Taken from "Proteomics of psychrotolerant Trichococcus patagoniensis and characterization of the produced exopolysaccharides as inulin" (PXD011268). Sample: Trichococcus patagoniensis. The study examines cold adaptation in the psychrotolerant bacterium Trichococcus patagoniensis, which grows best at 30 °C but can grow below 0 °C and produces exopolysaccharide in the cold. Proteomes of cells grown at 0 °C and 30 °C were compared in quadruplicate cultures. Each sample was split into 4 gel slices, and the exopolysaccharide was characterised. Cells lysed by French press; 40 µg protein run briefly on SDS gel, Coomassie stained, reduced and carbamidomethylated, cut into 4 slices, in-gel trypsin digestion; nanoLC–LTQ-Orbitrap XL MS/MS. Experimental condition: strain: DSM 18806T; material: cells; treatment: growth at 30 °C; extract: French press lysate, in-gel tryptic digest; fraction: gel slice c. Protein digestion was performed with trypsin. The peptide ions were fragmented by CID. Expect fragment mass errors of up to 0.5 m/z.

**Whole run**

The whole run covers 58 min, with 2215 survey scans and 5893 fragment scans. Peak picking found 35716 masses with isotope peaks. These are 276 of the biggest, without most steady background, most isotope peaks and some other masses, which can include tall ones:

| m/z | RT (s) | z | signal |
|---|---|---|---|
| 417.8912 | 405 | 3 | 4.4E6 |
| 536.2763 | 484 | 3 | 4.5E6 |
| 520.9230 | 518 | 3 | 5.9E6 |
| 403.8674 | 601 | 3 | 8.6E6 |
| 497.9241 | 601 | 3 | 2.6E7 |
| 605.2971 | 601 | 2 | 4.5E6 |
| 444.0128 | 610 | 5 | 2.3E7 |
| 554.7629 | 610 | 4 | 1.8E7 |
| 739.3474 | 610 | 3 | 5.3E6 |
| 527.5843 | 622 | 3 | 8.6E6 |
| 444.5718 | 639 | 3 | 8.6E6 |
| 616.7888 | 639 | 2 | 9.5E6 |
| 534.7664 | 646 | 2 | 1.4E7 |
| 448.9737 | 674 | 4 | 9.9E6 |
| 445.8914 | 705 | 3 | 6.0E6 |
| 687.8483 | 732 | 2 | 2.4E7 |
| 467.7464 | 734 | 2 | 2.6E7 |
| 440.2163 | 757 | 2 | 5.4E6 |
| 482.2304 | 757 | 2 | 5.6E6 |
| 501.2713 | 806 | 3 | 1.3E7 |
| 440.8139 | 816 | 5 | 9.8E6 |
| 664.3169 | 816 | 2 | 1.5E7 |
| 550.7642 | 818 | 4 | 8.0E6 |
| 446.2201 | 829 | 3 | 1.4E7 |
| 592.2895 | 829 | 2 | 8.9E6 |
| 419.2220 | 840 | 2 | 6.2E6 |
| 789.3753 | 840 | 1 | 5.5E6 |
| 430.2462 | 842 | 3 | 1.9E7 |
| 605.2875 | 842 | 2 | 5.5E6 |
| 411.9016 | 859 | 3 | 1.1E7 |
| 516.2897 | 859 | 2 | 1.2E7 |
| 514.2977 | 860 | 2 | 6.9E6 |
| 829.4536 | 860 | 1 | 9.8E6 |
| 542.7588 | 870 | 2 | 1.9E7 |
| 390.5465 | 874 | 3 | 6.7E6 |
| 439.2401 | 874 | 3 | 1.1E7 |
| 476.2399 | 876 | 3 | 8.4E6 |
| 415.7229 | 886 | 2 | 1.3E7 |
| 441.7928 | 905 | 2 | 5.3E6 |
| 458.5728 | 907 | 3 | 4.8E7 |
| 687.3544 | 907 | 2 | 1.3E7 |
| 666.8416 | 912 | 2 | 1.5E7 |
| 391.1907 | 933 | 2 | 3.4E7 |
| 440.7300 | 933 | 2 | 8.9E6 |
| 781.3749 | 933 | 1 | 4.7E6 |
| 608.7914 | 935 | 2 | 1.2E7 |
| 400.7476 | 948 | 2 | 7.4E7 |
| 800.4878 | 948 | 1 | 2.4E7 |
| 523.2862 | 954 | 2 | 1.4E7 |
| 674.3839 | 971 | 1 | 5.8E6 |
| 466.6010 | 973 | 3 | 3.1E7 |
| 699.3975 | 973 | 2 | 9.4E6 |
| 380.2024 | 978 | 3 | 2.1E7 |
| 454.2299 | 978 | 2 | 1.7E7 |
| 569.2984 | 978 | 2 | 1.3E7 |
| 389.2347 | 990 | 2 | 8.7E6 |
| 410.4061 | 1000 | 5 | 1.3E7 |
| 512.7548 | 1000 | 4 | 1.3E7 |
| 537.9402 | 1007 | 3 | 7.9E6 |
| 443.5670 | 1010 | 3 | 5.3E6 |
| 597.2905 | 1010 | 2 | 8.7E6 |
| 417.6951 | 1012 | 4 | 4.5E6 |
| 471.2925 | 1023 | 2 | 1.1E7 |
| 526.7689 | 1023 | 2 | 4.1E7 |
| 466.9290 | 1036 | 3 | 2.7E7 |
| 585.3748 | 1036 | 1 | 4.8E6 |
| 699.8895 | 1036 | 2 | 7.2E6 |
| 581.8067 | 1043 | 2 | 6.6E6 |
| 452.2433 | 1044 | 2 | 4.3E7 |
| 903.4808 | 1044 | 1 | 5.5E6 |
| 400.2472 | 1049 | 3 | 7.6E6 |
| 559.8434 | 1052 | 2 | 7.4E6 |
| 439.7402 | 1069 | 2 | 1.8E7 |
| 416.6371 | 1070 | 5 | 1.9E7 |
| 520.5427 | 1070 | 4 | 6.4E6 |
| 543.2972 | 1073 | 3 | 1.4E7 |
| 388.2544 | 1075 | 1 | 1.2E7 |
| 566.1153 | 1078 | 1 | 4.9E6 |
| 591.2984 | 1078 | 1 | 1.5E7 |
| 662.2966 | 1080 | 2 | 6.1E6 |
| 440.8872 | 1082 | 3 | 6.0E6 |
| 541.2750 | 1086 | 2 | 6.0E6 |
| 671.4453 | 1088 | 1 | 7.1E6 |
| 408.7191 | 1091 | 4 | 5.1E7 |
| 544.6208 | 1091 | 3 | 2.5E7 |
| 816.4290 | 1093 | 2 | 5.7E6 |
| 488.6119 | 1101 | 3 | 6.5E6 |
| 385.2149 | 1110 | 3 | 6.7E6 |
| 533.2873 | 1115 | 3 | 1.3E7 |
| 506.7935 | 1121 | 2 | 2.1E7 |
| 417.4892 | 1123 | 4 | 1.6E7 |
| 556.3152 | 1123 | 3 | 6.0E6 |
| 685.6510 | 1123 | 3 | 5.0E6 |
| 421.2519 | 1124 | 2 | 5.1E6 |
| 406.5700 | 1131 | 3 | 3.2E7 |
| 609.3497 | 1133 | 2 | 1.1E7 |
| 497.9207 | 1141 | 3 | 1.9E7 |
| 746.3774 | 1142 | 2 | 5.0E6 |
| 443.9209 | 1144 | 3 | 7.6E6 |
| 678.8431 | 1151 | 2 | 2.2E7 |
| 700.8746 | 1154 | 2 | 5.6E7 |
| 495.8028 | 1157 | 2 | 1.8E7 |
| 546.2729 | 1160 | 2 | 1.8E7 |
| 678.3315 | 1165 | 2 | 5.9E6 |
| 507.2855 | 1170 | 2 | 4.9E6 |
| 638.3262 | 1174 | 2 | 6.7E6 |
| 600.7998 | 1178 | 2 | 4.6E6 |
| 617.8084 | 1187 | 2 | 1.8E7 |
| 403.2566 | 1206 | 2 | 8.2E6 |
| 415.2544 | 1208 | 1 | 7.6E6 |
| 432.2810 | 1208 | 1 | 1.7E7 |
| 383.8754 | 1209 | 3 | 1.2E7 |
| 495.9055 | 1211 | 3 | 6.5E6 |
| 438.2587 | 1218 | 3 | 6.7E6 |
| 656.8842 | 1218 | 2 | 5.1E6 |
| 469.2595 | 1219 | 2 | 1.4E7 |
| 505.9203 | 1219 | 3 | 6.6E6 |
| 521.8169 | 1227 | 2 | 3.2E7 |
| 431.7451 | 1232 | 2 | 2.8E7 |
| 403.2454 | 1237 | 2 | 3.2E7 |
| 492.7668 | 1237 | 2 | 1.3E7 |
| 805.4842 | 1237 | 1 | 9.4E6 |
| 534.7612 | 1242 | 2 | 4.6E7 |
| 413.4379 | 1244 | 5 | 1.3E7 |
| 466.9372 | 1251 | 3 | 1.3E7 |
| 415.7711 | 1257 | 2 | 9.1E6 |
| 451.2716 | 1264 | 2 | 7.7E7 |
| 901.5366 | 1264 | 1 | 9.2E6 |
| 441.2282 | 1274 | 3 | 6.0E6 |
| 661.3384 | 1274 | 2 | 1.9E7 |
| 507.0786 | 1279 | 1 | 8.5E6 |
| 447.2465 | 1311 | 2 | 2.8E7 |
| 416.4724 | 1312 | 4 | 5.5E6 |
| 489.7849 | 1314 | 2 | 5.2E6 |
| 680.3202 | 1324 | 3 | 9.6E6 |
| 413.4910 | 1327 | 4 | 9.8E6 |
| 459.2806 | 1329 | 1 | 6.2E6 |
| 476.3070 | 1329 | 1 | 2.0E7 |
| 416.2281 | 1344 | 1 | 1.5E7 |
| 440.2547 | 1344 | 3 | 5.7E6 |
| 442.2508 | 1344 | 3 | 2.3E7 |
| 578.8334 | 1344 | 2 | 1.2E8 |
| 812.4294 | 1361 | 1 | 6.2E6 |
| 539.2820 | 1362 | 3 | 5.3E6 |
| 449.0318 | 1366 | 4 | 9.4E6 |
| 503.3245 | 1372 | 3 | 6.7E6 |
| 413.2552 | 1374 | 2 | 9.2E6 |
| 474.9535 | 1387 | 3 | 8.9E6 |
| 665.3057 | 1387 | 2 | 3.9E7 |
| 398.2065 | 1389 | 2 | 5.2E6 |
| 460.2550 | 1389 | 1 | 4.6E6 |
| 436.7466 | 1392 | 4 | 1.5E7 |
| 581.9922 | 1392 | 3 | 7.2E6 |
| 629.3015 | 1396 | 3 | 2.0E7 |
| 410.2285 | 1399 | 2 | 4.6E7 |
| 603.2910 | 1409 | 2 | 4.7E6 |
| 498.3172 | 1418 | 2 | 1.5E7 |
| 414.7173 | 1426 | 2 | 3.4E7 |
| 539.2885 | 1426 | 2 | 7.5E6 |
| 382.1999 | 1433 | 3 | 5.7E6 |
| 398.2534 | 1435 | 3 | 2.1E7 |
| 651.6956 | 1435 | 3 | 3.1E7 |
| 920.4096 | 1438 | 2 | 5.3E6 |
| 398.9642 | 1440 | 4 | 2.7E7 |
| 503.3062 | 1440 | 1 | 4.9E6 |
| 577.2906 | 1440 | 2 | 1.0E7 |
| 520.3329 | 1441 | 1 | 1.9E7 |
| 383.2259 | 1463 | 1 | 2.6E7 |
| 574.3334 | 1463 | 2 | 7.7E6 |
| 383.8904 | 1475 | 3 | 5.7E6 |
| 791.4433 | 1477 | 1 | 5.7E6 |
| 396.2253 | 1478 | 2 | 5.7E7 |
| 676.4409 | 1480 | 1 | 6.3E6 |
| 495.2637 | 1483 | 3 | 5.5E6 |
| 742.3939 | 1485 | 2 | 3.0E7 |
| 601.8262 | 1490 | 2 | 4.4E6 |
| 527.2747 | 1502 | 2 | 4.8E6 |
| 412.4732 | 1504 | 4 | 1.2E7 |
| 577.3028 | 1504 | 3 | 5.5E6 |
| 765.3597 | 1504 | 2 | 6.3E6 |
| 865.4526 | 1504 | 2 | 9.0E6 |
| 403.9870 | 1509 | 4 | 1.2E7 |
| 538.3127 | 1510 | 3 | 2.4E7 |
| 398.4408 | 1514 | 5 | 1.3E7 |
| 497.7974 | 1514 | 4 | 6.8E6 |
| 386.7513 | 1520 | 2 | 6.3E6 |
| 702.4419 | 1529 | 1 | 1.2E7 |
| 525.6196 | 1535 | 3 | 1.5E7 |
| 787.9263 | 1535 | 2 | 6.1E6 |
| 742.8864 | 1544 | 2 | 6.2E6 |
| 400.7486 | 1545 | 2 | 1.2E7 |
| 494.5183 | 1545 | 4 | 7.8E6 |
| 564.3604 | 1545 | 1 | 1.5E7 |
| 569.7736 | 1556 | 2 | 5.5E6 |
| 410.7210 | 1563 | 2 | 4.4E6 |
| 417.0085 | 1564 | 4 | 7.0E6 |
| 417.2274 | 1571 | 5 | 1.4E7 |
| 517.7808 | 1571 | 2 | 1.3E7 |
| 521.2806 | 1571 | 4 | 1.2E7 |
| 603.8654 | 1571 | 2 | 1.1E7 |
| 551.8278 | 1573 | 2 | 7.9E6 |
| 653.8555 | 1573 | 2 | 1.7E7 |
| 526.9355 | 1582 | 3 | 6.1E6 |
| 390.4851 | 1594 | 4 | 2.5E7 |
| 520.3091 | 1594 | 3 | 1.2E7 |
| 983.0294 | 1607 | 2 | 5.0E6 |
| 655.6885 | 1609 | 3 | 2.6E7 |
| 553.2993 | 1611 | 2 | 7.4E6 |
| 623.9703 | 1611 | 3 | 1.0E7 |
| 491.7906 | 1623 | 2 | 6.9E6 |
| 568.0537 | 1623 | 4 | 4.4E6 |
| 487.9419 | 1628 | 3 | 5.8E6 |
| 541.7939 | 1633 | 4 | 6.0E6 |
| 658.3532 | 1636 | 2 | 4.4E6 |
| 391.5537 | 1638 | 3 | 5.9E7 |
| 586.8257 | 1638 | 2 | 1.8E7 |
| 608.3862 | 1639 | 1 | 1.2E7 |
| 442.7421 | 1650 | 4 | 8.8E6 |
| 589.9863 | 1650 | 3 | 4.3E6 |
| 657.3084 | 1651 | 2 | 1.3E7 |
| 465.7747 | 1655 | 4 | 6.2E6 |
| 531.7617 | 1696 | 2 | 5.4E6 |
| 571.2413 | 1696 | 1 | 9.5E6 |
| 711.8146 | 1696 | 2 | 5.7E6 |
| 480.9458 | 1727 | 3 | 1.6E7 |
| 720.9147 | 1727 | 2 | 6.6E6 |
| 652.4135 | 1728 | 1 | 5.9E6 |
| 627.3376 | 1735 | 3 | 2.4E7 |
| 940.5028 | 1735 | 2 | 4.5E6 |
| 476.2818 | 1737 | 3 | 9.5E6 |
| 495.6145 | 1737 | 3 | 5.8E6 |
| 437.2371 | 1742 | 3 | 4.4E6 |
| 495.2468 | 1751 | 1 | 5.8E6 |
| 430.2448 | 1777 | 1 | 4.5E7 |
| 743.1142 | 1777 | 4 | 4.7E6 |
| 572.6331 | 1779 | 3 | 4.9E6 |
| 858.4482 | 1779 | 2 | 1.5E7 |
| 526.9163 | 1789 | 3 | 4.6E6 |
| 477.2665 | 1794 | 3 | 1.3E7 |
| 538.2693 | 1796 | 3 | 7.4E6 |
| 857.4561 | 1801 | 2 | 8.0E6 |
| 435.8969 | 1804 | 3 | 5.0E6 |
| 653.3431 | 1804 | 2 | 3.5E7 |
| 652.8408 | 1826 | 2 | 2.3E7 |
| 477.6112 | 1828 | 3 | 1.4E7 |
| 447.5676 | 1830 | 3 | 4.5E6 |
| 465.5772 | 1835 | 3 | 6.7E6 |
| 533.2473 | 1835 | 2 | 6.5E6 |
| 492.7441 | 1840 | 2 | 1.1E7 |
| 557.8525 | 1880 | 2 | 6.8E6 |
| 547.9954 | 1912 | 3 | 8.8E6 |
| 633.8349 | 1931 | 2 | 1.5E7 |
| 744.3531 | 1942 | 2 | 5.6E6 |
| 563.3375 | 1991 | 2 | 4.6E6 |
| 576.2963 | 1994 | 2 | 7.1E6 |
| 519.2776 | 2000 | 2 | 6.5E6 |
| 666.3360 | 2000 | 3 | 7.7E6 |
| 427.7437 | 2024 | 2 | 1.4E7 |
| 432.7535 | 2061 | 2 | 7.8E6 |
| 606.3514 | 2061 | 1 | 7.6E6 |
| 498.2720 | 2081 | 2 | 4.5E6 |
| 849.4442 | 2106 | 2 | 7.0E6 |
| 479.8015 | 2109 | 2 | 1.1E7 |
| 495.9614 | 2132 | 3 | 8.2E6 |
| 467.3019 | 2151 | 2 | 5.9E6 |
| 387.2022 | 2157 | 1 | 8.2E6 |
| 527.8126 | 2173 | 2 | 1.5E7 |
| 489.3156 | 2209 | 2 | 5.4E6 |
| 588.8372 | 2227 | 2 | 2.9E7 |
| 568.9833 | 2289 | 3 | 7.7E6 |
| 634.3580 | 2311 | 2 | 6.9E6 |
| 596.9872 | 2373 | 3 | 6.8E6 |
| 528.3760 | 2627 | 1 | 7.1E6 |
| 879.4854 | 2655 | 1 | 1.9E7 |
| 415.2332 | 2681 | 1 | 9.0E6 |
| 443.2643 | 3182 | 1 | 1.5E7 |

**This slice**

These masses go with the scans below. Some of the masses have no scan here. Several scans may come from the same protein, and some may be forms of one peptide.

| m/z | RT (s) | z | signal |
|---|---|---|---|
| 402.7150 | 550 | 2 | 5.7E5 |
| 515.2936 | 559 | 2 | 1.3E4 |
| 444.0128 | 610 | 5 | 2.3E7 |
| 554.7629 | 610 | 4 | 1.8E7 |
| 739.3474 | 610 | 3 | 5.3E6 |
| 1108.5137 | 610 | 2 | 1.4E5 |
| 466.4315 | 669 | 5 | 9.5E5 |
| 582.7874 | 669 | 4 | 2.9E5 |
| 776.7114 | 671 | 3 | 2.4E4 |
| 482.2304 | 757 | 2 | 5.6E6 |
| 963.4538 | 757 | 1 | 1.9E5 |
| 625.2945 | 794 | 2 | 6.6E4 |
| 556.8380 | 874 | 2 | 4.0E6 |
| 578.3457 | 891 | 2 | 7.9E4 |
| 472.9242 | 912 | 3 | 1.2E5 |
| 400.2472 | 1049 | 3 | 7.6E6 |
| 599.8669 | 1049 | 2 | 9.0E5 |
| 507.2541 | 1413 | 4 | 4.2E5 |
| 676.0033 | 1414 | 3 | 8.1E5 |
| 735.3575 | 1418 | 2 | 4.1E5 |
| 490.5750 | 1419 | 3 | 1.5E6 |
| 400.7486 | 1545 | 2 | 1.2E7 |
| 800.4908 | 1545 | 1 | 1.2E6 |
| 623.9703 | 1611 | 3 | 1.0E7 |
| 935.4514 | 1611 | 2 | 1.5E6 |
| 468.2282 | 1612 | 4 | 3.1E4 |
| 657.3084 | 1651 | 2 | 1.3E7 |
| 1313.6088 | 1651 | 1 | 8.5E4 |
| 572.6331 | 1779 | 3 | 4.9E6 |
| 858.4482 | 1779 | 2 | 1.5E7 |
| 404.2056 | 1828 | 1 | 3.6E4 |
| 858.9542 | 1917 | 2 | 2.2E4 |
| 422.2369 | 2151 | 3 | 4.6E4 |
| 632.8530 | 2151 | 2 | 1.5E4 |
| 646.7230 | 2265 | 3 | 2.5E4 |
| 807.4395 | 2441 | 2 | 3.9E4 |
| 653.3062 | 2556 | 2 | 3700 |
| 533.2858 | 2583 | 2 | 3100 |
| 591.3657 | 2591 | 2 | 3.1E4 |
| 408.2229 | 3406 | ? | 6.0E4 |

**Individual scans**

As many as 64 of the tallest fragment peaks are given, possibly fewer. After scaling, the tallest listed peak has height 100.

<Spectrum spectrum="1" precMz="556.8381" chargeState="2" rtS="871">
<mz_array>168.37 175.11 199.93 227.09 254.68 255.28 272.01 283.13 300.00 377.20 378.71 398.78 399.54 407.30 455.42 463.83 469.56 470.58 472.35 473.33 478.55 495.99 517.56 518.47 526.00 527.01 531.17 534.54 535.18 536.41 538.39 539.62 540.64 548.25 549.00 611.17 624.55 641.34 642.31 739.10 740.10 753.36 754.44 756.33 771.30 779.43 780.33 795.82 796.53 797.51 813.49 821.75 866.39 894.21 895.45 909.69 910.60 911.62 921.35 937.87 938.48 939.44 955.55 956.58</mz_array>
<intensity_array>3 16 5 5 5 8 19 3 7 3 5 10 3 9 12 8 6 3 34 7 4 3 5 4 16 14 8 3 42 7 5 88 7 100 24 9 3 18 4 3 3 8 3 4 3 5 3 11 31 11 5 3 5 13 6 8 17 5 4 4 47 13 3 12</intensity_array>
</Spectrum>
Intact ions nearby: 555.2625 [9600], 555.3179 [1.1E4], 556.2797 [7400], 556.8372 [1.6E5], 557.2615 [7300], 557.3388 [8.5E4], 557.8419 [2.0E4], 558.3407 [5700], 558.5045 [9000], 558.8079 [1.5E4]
Best match: WLGKRPTVR
ID confidence: near certain
Other possibilities: none
Matched peaks:
175.11 → y1
272.01 → a2
407.30 → y7++
472.35 → y4
473.33 → y4 13C
548.25 → parent-H2O++
641.34 → b5
642.31 → b5 13C
756.33 → y6
813.49 → y7
910.60 → a8
938.48 → b8
939.44 → b8 13C

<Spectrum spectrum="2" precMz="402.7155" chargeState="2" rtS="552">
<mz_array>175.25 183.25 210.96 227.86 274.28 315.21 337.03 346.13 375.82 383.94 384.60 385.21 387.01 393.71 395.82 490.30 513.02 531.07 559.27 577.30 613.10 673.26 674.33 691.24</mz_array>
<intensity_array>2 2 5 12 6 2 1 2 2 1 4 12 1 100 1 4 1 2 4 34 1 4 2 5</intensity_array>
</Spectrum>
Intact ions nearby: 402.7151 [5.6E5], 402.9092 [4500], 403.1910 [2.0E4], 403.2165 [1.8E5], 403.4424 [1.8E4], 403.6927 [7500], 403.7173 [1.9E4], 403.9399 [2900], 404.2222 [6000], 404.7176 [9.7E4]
Best match: LNSSEVR
ID confidence: near certain
Other possibilities: none
Matched peaks:
210.96 → b2-NH3
227.86 → b2
274.28 → y2
315.21 → b3
385.21 → b4-NH3 or y3-H2O
393.71 → parent-H2O++
490.30 → y4
559.27 → y5-H2O
577.30 → y5
673.26 → y6-H2O
691.24 → y6

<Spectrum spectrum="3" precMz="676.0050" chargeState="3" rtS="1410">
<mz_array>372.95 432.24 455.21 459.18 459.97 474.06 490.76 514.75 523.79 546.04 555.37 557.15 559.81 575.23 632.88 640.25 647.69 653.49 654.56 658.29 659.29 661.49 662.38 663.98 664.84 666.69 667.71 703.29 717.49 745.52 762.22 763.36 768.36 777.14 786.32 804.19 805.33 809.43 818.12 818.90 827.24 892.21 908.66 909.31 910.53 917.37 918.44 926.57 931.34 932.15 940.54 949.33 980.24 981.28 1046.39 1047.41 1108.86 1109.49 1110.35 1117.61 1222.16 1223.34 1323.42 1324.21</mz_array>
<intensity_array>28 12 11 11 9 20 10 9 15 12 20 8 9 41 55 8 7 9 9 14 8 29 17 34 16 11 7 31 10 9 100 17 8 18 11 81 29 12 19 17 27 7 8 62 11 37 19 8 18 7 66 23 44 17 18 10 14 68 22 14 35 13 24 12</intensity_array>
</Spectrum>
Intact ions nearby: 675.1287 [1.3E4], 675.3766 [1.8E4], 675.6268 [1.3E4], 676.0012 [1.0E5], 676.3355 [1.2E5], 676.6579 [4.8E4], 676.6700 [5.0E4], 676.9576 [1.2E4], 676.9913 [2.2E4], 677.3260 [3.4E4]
Best match: RNMTGSDFAEITKTTPEK
ID confidence: near certain
Other possibilities: none
Matched peaks:
372.95 → y3
455.21 → b8++
459.18 → y8++
474.06 → y4
490.76 → b9++
523.79 → y9++
555.37 → b10++
557.15 → y5-H2O
575.23 → y5
632.88 → y11++
703.29 → y6
762.22 → b7 or y14++
777.14 → b14++
786.32 → y7-H2O
804.19 → y7
805.33 → y7 13C
827.24 → b15++
892.21 → b8-NH3
909.31 → b8
917.37 → y8
918.44 → y8 13C
926.57 → y17-H2O++
931.34 → b17-H2O++
940.54 → b17++
980.24 → b9
981.28 → b9 13C
1046.39 → y9
1047.41 → y9 13C
1109.49 → b10
1110.35 → b10 13C
1117.61 → y10
1222.16 → b11
1223.34 → b11 13C
1323.42 → b12

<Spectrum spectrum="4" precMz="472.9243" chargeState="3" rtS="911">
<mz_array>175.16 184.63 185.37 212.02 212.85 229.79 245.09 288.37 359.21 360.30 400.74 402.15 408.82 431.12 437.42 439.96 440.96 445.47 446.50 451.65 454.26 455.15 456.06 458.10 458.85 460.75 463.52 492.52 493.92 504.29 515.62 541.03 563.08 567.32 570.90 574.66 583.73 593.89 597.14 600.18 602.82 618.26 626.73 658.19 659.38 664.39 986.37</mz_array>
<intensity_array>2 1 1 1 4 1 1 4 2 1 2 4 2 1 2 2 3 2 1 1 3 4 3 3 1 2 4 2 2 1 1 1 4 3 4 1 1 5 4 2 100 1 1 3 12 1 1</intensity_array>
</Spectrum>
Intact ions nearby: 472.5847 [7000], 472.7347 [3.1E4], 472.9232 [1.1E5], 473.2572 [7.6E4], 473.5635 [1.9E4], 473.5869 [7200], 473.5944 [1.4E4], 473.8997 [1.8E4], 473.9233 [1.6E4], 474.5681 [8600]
Best match: VLAM[Oxidation]LGSQKNPSR
ID confidence: very likely
Other possibilities: none
Matched peaks:
439.96 → y12+++
455.15 → y4-H2O
567.32 → y10++
593.89 → y11-H2O++
602.82 → y11++
659.38 → y12++

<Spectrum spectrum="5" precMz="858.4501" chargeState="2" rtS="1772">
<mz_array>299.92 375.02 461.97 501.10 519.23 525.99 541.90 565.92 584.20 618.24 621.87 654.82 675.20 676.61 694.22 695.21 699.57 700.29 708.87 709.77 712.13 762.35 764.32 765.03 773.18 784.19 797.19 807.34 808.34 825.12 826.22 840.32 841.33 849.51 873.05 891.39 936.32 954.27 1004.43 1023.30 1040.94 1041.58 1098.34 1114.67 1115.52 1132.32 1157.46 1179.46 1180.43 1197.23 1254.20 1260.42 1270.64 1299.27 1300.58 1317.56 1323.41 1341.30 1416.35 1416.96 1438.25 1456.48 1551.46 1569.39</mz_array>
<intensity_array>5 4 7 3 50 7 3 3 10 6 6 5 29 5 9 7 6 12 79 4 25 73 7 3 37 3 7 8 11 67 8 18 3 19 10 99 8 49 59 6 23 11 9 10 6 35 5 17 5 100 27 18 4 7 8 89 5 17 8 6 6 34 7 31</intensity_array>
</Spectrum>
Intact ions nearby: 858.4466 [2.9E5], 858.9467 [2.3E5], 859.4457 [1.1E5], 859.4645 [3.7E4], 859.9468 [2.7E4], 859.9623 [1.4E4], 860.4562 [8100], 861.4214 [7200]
Best match: GIEVGQQIESGVGSDIK
ID confidence: near certain
Other possibilities: none
Matched peaks:
299.92 → b3
375.02 → y3
461.97 → y4
501.10 → y5-H2O
519.23 → y5
565.92 → b6-H2O
584.20 → b6
618.24 → y6
675.20 → y7
694.22 → b7-H2O
708.87 → y14++
712.13 → b7
762.35 → y8
764.32 → y15-H2O++
773.18 → y15++
797.19 → a8
807.34 → b8-H2O
808.34 → b8-NH3
825.12 → b8
826.22 → b8 13C
849.51 → parent-H2O++
891.39 → y9
936.32 → b9-H2O
954.27 → b9
1004.43 → y10
1023.30 → b10-H2O
1041.58 → b10
1098.34 → b11
1132.32 → y11
1179.46 → b12-H2O
1197.23 → b12
1254.20 → b13
1260.42 → y12
1300.58 → y13-NH3
1317.56 → y13
1323.41 → b14-H2O
1341.30 → b14
1416.35 → y14
1456.48 → b15
1551.46 → b16-H2O
1569.39 → b16

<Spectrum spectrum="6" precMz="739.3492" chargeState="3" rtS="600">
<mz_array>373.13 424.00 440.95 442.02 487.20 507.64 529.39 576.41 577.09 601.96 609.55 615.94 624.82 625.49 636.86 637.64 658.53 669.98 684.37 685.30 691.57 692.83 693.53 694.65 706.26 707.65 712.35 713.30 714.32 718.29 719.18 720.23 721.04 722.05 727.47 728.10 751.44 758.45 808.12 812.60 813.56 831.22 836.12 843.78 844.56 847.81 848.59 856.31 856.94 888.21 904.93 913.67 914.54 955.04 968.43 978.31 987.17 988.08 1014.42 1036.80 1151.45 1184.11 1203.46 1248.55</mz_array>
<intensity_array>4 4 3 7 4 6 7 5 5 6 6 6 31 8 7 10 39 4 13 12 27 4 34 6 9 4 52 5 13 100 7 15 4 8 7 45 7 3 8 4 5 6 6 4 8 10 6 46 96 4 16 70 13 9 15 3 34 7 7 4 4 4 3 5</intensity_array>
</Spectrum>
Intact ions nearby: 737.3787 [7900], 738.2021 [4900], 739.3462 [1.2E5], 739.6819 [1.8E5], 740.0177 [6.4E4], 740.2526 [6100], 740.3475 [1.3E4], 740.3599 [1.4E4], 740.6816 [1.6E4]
Best match: GSVM[Oxidation]NPNDHPHGGGEGKSPIGR
ID confidence: near certain
Other possibilities: none
Matched peaks:
373.13 → b4-H2O
487.20 → b5-H2O
529.39 → y5
576.41 → y12++
624.82 → y13++ or b19+++
658.53 → y19+++ or b13++
684.37 → y14-H2O++
691.57 → y20+++
693.53 → y14++
714.32 → y7
808.12 → y16++
831.22 → b8
844.56 → b17++
847.81 → y17-H2O++ or y17-NH3++
856.31 → y17++
904.93 → y18-NH3++ or y18-H2O++
913.67 → y18++
968.43 → b9
987.17 → y19++
1014.42 → y11
1151.45 → y12
1248.55 → y13

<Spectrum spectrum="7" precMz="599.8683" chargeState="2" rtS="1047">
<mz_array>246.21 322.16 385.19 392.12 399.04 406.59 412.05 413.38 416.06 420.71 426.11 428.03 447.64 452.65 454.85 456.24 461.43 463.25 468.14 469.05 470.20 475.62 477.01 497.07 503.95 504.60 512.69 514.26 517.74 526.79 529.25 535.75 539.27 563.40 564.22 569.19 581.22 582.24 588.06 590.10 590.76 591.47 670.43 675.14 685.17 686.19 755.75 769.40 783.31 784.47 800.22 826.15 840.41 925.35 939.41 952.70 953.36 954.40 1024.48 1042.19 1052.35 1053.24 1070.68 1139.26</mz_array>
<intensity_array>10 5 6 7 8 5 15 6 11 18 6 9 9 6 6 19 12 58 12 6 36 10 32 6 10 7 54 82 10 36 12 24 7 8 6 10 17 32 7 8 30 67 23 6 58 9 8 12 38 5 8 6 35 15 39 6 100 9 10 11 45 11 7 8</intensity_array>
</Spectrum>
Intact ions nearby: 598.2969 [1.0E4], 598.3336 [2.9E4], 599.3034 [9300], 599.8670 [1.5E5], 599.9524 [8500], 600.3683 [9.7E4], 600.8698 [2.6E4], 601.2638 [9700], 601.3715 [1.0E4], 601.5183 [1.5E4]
Best match: RNKDGVIGIVK
ID confidence: near certain
Other possibilities: none
Matched peaks:
246.21 → y2
399.04 → b3
416.06 → y4
420.71 → b8++
497.07 → b4-NH3
514.26 → b4
526.79 → b10++
529.25 → y5
590.76 → parent-H2O++
670.43 → b6
685.17 → y7
686.19 → y7 13C
783.31 → b7
784.47 → b7 13C
800.22 → y8
840.41 → b8
953.36 → b9
954.40 → b9 13C
1024.48 → y10-H2O or a10
1052.35 → b10
1053.24 → b10 13C

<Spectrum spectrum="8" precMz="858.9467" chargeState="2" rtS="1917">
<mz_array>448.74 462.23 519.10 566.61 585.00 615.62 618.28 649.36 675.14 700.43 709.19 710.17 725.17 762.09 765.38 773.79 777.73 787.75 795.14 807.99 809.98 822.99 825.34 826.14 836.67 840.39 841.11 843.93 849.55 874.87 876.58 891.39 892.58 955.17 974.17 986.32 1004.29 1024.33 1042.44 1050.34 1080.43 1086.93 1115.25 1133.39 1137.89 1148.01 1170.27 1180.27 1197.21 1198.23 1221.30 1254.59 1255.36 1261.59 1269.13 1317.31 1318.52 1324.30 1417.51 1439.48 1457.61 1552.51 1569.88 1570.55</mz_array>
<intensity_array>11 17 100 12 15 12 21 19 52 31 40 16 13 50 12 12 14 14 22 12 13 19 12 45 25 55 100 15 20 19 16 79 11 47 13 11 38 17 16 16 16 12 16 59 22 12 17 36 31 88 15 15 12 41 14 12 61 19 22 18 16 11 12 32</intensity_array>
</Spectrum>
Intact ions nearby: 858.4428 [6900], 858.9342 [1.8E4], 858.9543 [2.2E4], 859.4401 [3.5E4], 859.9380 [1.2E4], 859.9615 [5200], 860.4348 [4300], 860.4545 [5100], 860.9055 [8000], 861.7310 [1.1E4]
Compared with scan 5, this peptide measures about 0.99 Da heavier. Recurring here: that scan's y4, y5, y6, y7, y8, y9, y10 and y14++.
Best match: GIEVGQQ[Deamidated]IESGVGSDIK
ID confidence: likely
Other possibilities: GIEVGQ[Deamidated]QIESGVGSDIK - long shot
Positional isomers that this scan does not fully resolve.
Matched peaks (top candidate):
462.23 → y4
519.10 → y5
618.28 → y6
675.14 → y7
709.19 → y14++
762.09 → y8
773.79 → y15++
826.14 → b8
849.55 → parent-H2O++
891.39 → y9
892.58 → y9 13C
955.17 → b9
986.32 → y10-H2O
1004.29 → y10
1024.33 → b10-H2O
1042.44 → b10
1133.39 → y11
1198.23 → b12
1261.59 → y12
1318.52 → y13
1324.30 → b14-H2O
1417.51 → y14
1439.48 → b15-H2O
1457.61 → b15
1552.51 → b16-H2O
1570.55 → b16

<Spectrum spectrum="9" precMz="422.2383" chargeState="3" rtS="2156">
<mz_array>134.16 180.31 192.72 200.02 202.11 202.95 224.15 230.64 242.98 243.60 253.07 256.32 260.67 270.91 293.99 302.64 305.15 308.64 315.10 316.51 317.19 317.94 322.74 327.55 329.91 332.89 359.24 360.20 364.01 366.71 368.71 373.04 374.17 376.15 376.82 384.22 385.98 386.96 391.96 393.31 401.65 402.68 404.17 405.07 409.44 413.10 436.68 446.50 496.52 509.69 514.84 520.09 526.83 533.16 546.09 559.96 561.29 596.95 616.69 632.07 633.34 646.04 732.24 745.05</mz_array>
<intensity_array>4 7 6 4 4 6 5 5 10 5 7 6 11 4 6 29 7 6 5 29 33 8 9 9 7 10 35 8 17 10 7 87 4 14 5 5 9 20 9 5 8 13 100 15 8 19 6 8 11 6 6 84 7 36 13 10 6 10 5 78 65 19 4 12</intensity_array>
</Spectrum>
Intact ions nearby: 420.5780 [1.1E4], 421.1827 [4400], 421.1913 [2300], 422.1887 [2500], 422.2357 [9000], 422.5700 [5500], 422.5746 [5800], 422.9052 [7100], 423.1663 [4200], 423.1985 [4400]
Best match: AKDFAVLFEPK
ID confidence: near certain
Other possibilities: none
Matched peaks:
200.02 → b2
260.67 → y4++
315.10 → b3
316.51 → b6++
317.19 → y5++
364.01 → b7-H2O++
366.71 → y6++
373.04 → y3
374.17 → y3 13C
402.68 → y7++
520.09 → y4
533.16 → b5 or y9++
559.96 → b10++
632.07 → b6
633.34 → y5
732.24 → y6

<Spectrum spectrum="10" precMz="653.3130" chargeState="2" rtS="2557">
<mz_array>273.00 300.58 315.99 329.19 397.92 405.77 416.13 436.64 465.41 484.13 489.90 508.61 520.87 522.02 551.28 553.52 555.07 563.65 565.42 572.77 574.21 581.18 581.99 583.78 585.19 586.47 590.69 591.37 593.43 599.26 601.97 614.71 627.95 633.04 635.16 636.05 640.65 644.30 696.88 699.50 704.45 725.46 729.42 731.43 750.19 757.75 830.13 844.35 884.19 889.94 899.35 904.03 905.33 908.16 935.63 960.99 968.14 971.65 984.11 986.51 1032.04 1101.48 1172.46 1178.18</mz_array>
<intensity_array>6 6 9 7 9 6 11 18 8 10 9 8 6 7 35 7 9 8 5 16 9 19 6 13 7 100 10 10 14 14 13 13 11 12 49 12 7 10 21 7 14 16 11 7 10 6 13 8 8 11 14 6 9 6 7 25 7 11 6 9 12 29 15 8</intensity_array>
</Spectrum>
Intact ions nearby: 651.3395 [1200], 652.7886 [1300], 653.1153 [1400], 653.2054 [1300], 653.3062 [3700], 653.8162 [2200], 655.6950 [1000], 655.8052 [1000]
Best match: SWAAWLEKEAD
ID confidence: near certain
Other possibilities: none
Matched peaks:
397.92 → b4-H2O
416.13 → b4
551.28 → b9++
586.47 → b10++
601.97 → b5
644.30 → parent-H2O++
844.35 → b7
889.94 → y7
960.99 → y8
1032.04 → y9
1172.46 → b10

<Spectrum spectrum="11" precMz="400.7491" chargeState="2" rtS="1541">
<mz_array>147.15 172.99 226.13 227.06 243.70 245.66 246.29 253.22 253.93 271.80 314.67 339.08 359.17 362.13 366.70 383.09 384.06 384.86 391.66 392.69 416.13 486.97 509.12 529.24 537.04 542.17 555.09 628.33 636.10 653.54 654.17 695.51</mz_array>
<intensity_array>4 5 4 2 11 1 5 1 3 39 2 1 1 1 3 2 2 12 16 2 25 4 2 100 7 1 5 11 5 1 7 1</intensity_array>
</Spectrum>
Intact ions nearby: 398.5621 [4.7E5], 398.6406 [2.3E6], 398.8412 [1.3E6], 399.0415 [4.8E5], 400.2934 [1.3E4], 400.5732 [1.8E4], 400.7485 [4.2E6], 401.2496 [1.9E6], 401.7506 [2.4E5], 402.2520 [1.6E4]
Relative to scan 7, this peptide measures about 398.24 Da lighter. The peaks in common include scan 7's y2, y4 and y5. Shifted by that mass: that scan's b6 to 271.80 (b3 here), b7 to 384.86 (b4 here), b9 to 555.09 (b6 here), b10 to 654.17 (b7 here).
Best match: DGVIGIVK
ID confidence: near certain
Other possibilities: none
Matched peaks:
147.15 → y1
172.99 → b2
243.70 → a3
246.29 → y2
253.93 → b3-H2O
271.80 → b3
314.67 → y6++
359.17 → y3
384.86 → b4
391.66 → parent-H2O++
416.13 → y4
529.24 → y5
537.04 → b6-H2O
555.09 → b6
628.33 → y6
636.10 → b7-H2O
654.17 → b7

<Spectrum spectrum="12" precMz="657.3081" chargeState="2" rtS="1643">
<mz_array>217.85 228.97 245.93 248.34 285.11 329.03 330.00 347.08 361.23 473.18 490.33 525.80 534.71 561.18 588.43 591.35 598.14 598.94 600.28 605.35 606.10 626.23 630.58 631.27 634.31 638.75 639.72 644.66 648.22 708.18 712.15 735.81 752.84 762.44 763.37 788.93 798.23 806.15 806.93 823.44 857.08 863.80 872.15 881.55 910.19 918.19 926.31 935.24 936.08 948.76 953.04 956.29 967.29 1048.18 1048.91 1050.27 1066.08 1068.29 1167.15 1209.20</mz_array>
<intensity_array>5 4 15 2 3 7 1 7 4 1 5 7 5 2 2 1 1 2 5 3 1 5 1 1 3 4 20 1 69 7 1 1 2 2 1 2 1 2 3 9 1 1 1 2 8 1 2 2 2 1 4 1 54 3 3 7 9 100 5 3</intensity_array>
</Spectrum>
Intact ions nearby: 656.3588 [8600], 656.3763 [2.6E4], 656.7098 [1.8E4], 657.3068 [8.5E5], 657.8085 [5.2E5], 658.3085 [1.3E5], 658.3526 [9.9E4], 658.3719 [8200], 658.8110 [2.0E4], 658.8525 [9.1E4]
Best match: NMTGSDFAEITK
ID confidence: near certain
Other possibilities: none
Matched peaks:
217.85 → a2
228.97 → b2-NH3
245.93 → b2
329.03 → b3-H2O
347.08 → b3
361.23 → y3
490.33 → y4
534.71 → y10++
561.18 → y5
600.28 → y11++
648.22 → parent-H2O++
708.18 → y6
823.44 → y7
910.19 → y8
935.24 → b9-H2O
953.04 → b9
967.29 → y9
1048.18 → b10-H2O
1050.27 → y10-H2O
1066.08 → b10
1068.29 → y10
1167.15 → b11

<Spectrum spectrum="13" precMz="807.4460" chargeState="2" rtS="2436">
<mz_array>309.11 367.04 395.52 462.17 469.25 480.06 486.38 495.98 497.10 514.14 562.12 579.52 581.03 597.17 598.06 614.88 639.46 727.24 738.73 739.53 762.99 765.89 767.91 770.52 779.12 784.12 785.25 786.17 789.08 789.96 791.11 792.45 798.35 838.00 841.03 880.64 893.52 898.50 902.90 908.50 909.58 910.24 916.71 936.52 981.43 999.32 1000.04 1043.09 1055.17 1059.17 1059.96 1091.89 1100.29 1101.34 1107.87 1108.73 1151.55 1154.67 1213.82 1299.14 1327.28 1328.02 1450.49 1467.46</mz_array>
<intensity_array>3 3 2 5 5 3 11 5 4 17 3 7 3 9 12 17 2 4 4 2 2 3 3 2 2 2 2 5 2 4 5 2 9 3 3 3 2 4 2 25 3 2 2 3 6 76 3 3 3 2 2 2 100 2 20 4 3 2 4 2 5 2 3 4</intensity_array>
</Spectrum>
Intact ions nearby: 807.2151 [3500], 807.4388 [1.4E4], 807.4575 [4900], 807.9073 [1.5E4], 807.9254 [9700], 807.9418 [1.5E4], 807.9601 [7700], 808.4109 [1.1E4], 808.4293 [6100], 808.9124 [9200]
Best match: TGQNITPETLVELAK
ID confidence: near certain
Other possibilities: none
Matched peaks:
495.98 → b5-H2O
514.14 → b5
597.17 → b6-H2O
598.06 → b6-NH3
614.88 → b6
798.35 → parent-H2O++
841.03 → b8
981.43 → y9-H2O
999.32 → y9
1055.17 → b10
1100.29 → y10
1101.34 → y10 13C
1450.49 → b14-NH3
1467.46 → b14

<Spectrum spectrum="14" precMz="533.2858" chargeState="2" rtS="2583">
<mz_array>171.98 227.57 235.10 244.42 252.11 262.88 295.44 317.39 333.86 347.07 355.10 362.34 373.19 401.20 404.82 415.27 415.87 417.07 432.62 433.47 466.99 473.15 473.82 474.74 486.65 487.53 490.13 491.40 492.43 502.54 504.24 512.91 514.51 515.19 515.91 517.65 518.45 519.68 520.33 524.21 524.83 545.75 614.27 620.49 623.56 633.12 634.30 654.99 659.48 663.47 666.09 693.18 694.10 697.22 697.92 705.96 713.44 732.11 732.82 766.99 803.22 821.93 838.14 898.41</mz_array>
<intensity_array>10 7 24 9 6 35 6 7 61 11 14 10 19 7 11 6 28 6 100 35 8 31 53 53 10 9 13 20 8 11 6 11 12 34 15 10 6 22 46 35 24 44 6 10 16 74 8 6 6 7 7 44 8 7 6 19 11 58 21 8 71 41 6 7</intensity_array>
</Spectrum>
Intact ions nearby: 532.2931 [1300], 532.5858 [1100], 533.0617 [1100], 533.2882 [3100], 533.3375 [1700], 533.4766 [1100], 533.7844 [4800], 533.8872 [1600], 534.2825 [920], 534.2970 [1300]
Compared with scan 9, the neutral mass is about 199.14 Da lighter. Shared peaks include scan 9's y3, y4, y5 and y6.
Best match: DFAVLFEPK
ID confidence: near certain
Other possibilities: none
Matched peaks:
235.10 → a2
262.88 → b2
333.86 → b3
355.10 → y3-H2O
373.19 → y3
520.33 → y4
524.21 → parent-H2O++
633.12 → y5
634.30 → y5 13C
693.18 → b6
694.10 → b6 13C
732.11 → y6
803.22 → y7

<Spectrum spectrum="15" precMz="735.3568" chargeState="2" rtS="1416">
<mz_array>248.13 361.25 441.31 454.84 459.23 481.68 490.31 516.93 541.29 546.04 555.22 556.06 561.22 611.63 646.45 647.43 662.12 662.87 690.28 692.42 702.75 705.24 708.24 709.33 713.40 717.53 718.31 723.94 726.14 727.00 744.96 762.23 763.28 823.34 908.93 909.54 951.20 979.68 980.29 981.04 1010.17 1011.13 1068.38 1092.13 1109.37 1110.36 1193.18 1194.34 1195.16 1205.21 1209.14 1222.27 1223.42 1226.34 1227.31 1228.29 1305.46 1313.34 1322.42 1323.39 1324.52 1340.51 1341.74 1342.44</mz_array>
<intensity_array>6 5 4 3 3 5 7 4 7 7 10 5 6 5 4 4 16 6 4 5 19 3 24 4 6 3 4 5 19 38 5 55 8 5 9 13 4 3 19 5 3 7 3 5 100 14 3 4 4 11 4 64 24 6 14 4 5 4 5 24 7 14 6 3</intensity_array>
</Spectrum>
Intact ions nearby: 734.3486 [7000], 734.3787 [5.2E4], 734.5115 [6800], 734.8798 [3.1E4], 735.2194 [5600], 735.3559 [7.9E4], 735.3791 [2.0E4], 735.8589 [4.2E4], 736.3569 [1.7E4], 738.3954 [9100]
Relative to scan 12, this peptide measures about 156.10 Da heavier. Shared peaks include scan 12's y3, y4, y5, y6, y7 and y10. Shifted by that mass: scan 12's b9 to 1109.37 (b10 here), b10 to 1222.27 (b11 here), b11 to 1323.39 (b12 here).
Best match: RNMTGSDFAEITK
ID confidence: near certain
Other possibilities: none
Matched peaks:
248.13 → y2
361.25 → y3
490.31 → y4
555.22 → b10++
561.22 → y5
662.12 → b12++
690.28 → y6-H2O
708.24 → y6
709.33 → y6 13C
726.14 → parent-H2O++
762.23 → b7
763.28 → b7 13C
823.34 → y7
909.54 → b8
980.29 → b9
1068.38 → y10
1109.37 → b10
1110.36 → b10 13C
1205.21 → b11-NH3
1222.27 → b11
1223.42 → b11 13C
1305.46 → b12-H2O
1313.34 → y12
1323.39 → b12
1324.52 → b12 13C

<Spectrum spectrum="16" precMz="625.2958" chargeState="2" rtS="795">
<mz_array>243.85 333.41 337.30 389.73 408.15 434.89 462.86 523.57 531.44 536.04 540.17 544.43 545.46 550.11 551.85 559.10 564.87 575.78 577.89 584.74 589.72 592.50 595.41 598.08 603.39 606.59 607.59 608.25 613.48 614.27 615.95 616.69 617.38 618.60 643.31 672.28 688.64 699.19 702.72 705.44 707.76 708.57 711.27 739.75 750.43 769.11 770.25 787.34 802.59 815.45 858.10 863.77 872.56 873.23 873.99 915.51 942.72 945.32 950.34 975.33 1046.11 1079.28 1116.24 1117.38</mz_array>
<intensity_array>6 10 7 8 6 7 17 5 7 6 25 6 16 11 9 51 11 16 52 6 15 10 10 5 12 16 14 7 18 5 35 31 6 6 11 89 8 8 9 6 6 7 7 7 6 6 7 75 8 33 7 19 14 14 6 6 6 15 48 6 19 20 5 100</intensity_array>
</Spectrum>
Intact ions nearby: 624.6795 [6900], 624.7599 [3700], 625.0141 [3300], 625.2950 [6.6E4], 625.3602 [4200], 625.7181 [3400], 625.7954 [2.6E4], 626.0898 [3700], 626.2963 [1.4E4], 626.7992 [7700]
Best match: AVEYDPNRTAN
ID confidence: near certain
Other possibilities: none
Matched peaks:
462.86 → b4
540.17 → y9++
550.11 → a5 or b10-H2O++
559.10 → b10++
577.89 → b5
589.72 → y10++
615.95 → parent-H2O++
672.28 → y6
769.11 → y7-H2O
770.25 → y7-NH3
787.34 → y7
945.32 → b8
950.34 → y8
1079.28 → y9
1117.38 → b10

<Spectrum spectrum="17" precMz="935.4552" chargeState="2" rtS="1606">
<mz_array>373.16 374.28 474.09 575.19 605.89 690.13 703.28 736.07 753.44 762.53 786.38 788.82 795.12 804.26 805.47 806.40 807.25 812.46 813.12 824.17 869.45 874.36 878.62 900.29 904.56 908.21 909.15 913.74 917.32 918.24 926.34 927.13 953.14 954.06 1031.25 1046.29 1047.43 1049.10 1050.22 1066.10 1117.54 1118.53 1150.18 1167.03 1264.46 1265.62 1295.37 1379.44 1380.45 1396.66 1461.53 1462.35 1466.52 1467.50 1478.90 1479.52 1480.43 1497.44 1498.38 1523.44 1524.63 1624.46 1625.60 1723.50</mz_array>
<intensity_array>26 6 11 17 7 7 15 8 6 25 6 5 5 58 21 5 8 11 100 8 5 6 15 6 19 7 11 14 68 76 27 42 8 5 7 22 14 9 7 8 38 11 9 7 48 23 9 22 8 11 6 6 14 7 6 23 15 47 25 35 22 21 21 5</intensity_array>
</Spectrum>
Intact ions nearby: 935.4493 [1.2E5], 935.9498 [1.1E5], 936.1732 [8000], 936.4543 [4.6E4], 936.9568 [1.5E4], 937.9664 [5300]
Relative to scan 3, this peptide measures about 156.10 Da lighter. Shared peaks include that scan's y3, y4, y5, y6, y7, y8, y9 and y10. Shifted by that mass: that scan's b9 to 824.17 (b8 here), b10 to 953.14 (b9 here), b11 to 1066.10 (b10 here).
Best match: NMTGSDFAEITKTTPEK
ID confidence: near certain
Other possibilities: none
Matched peaks:
373.16 → y3
374.28 → y3 13C
474.09 → y4
575.19 → y5
605.89 → b6
703.28 → y6
736.07 → b7-NH3
762.53 → y14++
786.38 → y7-H2O
804.26 → y7
807.25 → b8-NH3
813.12 → y15++
824.17 → b8
869.45 → y16-H2O++
878.62 → y16++
900.29 → y8-NH3
917.32 → y8
926.34 → parent-H2O++
927.13 → parent-NH3++
953.14 → b9
954.06 → b9 13C
1046.29 → y9
1047.43 → y9 13C
1049.10 → b10-NH3
1050.22 → b10-NH3 13C
1066.10 → b10
1117.54 → y10
1118.53 → y10 13C
1150.18 → b11-NH3
1264.46 → y11
1265.62 → y11 13C
1295.37 → b12
1379.44 → y12 or b13-NH3
1396.66 → b13
1466.52 → y13
1467.50 → y13 13C
1479.52 → b14-H2O
1497.44 → b14
1498.38 → b14 13C
1523.44 → y14
1524.63 → y14 13C
1624.46 → y15
1625.60 → y15 13C
1723.50 → b16

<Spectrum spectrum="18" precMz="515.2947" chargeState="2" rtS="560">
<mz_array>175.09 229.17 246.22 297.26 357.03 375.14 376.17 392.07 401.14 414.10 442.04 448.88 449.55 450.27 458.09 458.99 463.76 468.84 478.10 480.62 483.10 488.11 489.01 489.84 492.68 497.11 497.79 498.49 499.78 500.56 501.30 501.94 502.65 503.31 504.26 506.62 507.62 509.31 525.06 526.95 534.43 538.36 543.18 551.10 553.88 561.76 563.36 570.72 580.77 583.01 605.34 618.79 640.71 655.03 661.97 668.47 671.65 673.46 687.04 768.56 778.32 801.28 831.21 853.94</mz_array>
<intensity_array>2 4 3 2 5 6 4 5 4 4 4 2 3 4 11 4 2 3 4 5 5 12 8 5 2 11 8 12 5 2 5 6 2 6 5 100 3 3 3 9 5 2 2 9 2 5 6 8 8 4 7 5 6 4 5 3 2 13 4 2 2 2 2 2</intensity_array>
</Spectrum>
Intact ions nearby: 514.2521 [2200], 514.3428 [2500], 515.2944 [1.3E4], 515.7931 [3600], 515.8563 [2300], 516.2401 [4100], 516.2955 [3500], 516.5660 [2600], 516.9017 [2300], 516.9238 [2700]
Best match: NNQGKITVR
ID confidence: near certain
Other possibilities: none
Matched peaks:
175.09 → y1
357.03 → b3
375.14 → y3
414.10 → b4
458.09 → y8++
488.11 → y4
506.62 → parent-H2O++
525.06 → b5-NH3
673.46 → y6

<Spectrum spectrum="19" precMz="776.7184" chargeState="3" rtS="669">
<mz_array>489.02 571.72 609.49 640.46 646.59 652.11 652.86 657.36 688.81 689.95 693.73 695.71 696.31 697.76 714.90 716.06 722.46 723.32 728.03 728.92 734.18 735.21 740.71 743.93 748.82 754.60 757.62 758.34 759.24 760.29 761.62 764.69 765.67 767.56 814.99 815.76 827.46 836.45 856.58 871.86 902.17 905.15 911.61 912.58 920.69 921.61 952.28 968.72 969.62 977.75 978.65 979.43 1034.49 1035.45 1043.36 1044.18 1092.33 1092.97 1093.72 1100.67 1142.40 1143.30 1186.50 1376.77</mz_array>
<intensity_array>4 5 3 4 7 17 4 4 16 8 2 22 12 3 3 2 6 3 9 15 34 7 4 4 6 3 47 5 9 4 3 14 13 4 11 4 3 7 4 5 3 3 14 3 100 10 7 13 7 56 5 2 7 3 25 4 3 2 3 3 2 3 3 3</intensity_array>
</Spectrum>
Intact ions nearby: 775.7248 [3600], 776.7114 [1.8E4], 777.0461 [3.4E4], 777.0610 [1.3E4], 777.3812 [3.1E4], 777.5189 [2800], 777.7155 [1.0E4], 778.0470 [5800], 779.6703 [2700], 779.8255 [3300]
Best match: GSVMNPNDHPHGGGEGKSPIGRK
ID confidence: near certain
Other possibilities: none
Matched peaks:
652.11 → y19+++
657.36 → y6
688.81 → y14++
695.71 → y20+++
728.03 → b22+++
728.92 → y21+++
743.93 → b15++
757.62 → y15++
767.56 → y7-H2O
814.99 → y16++
836.45 → b17++
911.61 → y18-H2O++
920.69 → y18++
952.28 → b9
968.72 → y19-H2O++
977.75 → y19++
1043.36 → y20++
1186.50 → b11
1376.77 → y14

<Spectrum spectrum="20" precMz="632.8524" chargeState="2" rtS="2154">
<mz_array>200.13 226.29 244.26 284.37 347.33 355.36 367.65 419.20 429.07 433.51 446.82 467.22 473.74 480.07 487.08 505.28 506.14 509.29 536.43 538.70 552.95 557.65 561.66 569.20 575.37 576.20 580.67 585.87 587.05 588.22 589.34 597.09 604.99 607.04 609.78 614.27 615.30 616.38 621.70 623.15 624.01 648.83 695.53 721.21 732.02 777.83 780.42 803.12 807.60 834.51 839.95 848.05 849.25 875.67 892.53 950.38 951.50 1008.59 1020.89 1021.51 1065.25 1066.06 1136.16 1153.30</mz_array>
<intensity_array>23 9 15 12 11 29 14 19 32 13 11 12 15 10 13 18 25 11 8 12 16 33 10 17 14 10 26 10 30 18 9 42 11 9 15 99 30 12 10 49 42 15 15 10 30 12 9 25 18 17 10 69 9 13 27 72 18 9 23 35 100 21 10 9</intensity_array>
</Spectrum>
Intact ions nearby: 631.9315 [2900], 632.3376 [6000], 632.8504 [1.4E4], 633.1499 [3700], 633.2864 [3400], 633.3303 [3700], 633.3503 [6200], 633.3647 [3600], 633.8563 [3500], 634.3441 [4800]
Best match: AKDFAVLFEPK
ID confidence: near certain
Other possibilities: none
Matched peaks:
200.13 → b2
244.26 → y2
597.09 → y10++
614.27 → b6-H2O
615.30 → b6-H2O 13C
892.53 → b8
950.38 → y8
951.50 → y8 13C
1021.51 → b9
1065.25 → y9
1066.06 → y9 13C

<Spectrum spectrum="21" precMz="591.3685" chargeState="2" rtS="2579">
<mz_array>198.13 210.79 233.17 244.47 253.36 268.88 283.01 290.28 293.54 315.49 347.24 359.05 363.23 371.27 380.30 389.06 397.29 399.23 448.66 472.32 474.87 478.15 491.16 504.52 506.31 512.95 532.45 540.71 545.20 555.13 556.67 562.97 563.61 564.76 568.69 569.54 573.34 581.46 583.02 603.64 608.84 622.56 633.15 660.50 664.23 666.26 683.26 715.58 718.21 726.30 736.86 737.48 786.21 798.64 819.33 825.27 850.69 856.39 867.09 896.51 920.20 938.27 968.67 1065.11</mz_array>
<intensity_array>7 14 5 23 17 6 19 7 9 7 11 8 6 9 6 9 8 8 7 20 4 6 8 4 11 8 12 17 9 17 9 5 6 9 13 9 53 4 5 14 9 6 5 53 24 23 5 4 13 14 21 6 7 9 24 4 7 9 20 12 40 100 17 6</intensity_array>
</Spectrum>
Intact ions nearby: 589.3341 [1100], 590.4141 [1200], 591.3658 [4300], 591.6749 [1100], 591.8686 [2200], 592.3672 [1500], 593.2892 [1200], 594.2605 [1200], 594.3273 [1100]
Best match: GVISVLANIAPK
ID confidence: very likely
Other possibilities: none
Matched peaks:
562.97 → y11++
726.30 → y7
825.27 → y8
920.20 → b10-H2O
938.27 → b10

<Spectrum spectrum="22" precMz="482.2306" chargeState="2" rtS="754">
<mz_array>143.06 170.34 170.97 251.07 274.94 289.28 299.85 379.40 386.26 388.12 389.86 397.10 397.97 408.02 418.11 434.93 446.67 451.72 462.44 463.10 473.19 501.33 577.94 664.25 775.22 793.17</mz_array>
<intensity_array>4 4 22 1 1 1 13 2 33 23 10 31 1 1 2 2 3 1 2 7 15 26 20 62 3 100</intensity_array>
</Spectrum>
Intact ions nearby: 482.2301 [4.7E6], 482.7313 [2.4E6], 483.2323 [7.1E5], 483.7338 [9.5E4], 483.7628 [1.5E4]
Relative to scan 16, the neutral mass is about 286.13 Da lighter. Recurring here: that scan's b4 and b5. Shifted by that mass, divided by the ion's charge: scan 16's y6 to 386.26 (y3 here), y7 to 501.33 (y4 here), y8 to 664.25 (y5 here), y9 to 793.17 (y6 here), y9++ to 397.10 (y6++ here).
Best match: AVEYDPNR
ID confidence: near certain
Other possibilities: none
Matched peaks:
143.06 → a2
170.97 → b2
299.85 → b3
386.26 → y3
388.12 → y6-H2O++
397.10 → y6++
446.67 → y7++
463.10 → b4
473.19 → parent-H2O++
501.33 → y4
577.94 → b5
664.25 → y5
775.22 → y6-H2O
793.17 → y6

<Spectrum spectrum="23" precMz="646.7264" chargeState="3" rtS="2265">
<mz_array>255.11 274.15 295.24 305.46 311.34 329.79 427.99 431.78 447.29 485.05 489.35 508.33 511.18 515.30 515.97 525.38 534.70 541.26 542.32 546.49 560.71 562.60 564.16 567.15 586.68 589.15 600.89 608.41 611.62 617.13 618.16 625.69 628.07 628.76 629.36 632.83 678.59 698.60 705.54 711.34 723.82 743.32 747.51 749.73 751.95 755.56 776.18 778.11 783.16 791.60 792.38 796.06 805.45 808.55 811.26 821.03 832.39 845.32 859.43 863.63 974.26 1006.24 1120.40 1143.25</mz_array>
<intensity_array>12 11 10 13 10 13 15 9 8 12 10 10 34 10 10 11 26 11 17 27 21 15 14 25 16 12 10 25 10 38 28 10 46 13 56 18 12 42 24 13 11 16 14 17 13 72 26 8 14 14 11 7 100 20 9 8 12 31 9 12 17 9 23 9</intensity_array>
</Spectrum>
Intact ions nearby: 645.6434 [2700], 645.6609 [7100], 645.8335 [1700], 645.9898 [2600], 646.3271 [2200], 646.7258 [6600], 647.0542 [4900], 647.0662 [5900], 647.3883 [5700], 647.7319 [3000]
Best match: VIANSVKVPIVLYNVPGR
ID confidence: near certain
Other possibilities: none
Matched peaks:
511.18 → b10++
515.97 → y9++
542.32 → y5
617.13 → b12++
698.60 → b13++
705.54 → y6
805.45 → b15++
863.63 → y16++

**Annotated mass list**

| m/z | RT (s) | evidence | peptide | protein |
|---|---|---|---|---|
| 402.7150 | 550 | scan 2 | LNSSEVR | rplB |
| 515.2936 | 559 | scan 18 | NNQGKITVR | rplB |
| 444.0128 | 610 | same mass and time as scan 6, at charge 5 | GSVM[Oxidation]NPNDHPHGGGEGKSPIGR | rplB |
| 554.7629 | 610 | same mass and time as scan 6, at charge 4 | GSVM[Oxidation]NPNDHPHGGGEGKSPIGR | rplB |
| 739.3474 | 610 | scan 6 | GSVM[Oxidation]NPNDHPHGGGEGKSPIGR | rplB |
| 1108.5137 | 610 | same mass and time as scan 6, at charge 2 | GSVM[Oxidation]NPNDHPHGGGEGKSPIGR | rplB |
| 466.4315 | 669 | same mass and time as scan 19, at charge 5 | GSVMNPNDHPHGGGEGKSPIGRK | rplB |
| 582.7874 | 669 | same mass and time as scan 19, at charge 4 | GSVMNPNDHPHGGGEGKSPIGRK | rplB |
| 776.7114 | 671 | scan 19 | GSVMNPNDHPHGGGEGKSPIGRK | rplB |
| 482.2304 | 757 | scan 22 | AVEYDPNR | rplB |
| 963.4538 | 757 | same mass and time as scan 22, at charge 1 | AVEYDPNR | rplB |
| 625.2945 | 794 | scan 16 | AVEYDPNRTAN | rplB |
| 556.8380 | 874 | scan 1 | WLGKRPTVR | rplB |
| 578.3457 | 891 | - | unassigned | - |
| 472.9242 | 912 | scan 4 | VLAM[Oxidation]LGSQKNPSR | dITP/XTP pyrophosphatase (A0A2T5IKL8) |
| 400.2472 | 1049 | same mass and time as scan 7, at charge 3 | RNKDGVIGIVK | rplB |
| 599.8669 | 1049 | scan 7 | RNKDGVIGIVK | rplB |
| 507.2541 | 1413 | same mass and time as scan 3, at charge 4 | RNMTGSDFAEITKTTPEK | rplB |
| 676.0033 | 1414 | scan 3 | RNMTGSDFAEITKTTPEK | rplB |
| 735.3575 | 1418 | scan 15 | RNMTGSDFAEITK | rplB |
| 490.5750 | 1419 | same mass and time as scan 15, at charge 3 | RNMTGSDFAEITK | rplB |
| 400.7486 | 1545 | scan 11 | DGVIGIVK | rplB |
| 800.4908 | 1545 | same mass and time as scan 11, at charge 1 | DGVIGIVK | rplB |
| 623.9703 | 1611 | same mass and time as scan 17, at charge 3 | NMTGSDFAEITKTTPEK | rplB |
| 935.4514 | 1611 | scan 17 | NMTGSDFAEITKTTPEK | rplB |
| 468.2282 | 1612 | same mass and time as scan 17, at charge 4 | NMTGSDFAEITKTTPEK | rplB |
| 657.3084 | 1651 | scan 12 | NMTGSDFAEITK | rplB |
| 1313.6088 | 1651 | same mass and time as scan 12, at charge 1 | NMTGSDFAEITK | rplB |
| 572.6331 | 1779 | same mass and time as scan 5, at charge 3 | GIEVGQQIESGVGSDIK | rplB |
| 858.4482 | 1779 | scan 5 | GIEVGQQIESGVGSDIK | rplB |
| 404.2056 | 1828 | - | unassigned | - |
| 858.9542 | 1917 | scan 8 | GIEVGQQ[Deamidated]IESGVGSDIK (site uncertain) | rplB |
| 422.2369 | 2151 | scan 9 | AKDFAVLFEPK | dITP/XTP pyrophosphatase (A0A2T5IKL8) |
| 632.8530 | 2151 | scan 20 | AKDFAVLFEPK | dITP/XTP pyrophosphatase (A0A2T5IKL8) |
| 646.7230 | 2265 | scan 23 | VIANSVKVPIVLYNVPGR | dapA |
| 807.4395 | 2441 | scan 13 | TGQNITPETLVELAK | dapA |
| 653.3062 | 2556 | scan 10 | SWAAWLEKEAD | dITP/XTP pyrophosphatase (A0A2T5IKL8) |
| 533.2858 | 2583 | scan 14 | DFAVLFEPK | dITP/XTP pyrophosphatase (A0A2T5IKL8) |
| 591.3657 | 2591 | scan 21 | GVISVLANIAPK | dapA |
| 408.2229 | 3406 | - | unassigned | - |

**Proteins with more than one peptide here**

- Scans 1, 2, 3, 5, 6, 7, 8, 11, 12, 15, 16, 17, 18, 19 and 22: 14 peptides of Large ribosomal subunit protein uL2 (rplB, A0A2T5IPC1). These scans cover residues 14-31, 44-52, 69-90, 109-125, 176-182 and 213-244 of its 276 residues.
- Scans 4, 9, 10, 14 and 20: 4 peptides of dITP/XTP pyrophosphatase (C8U37_109122, A0A2T5IKL8). These scans cover residues 19-29, 108-120 and 197-207 of its 207 residues.
- Scans 13, 21 and 23: 3 peptides of 4-hydroxy-tetrahydrodipicolinate synthase (dapA, A0A2T5IHH5). These scans cover residues 125-157 and 205-216 of its 295 residues.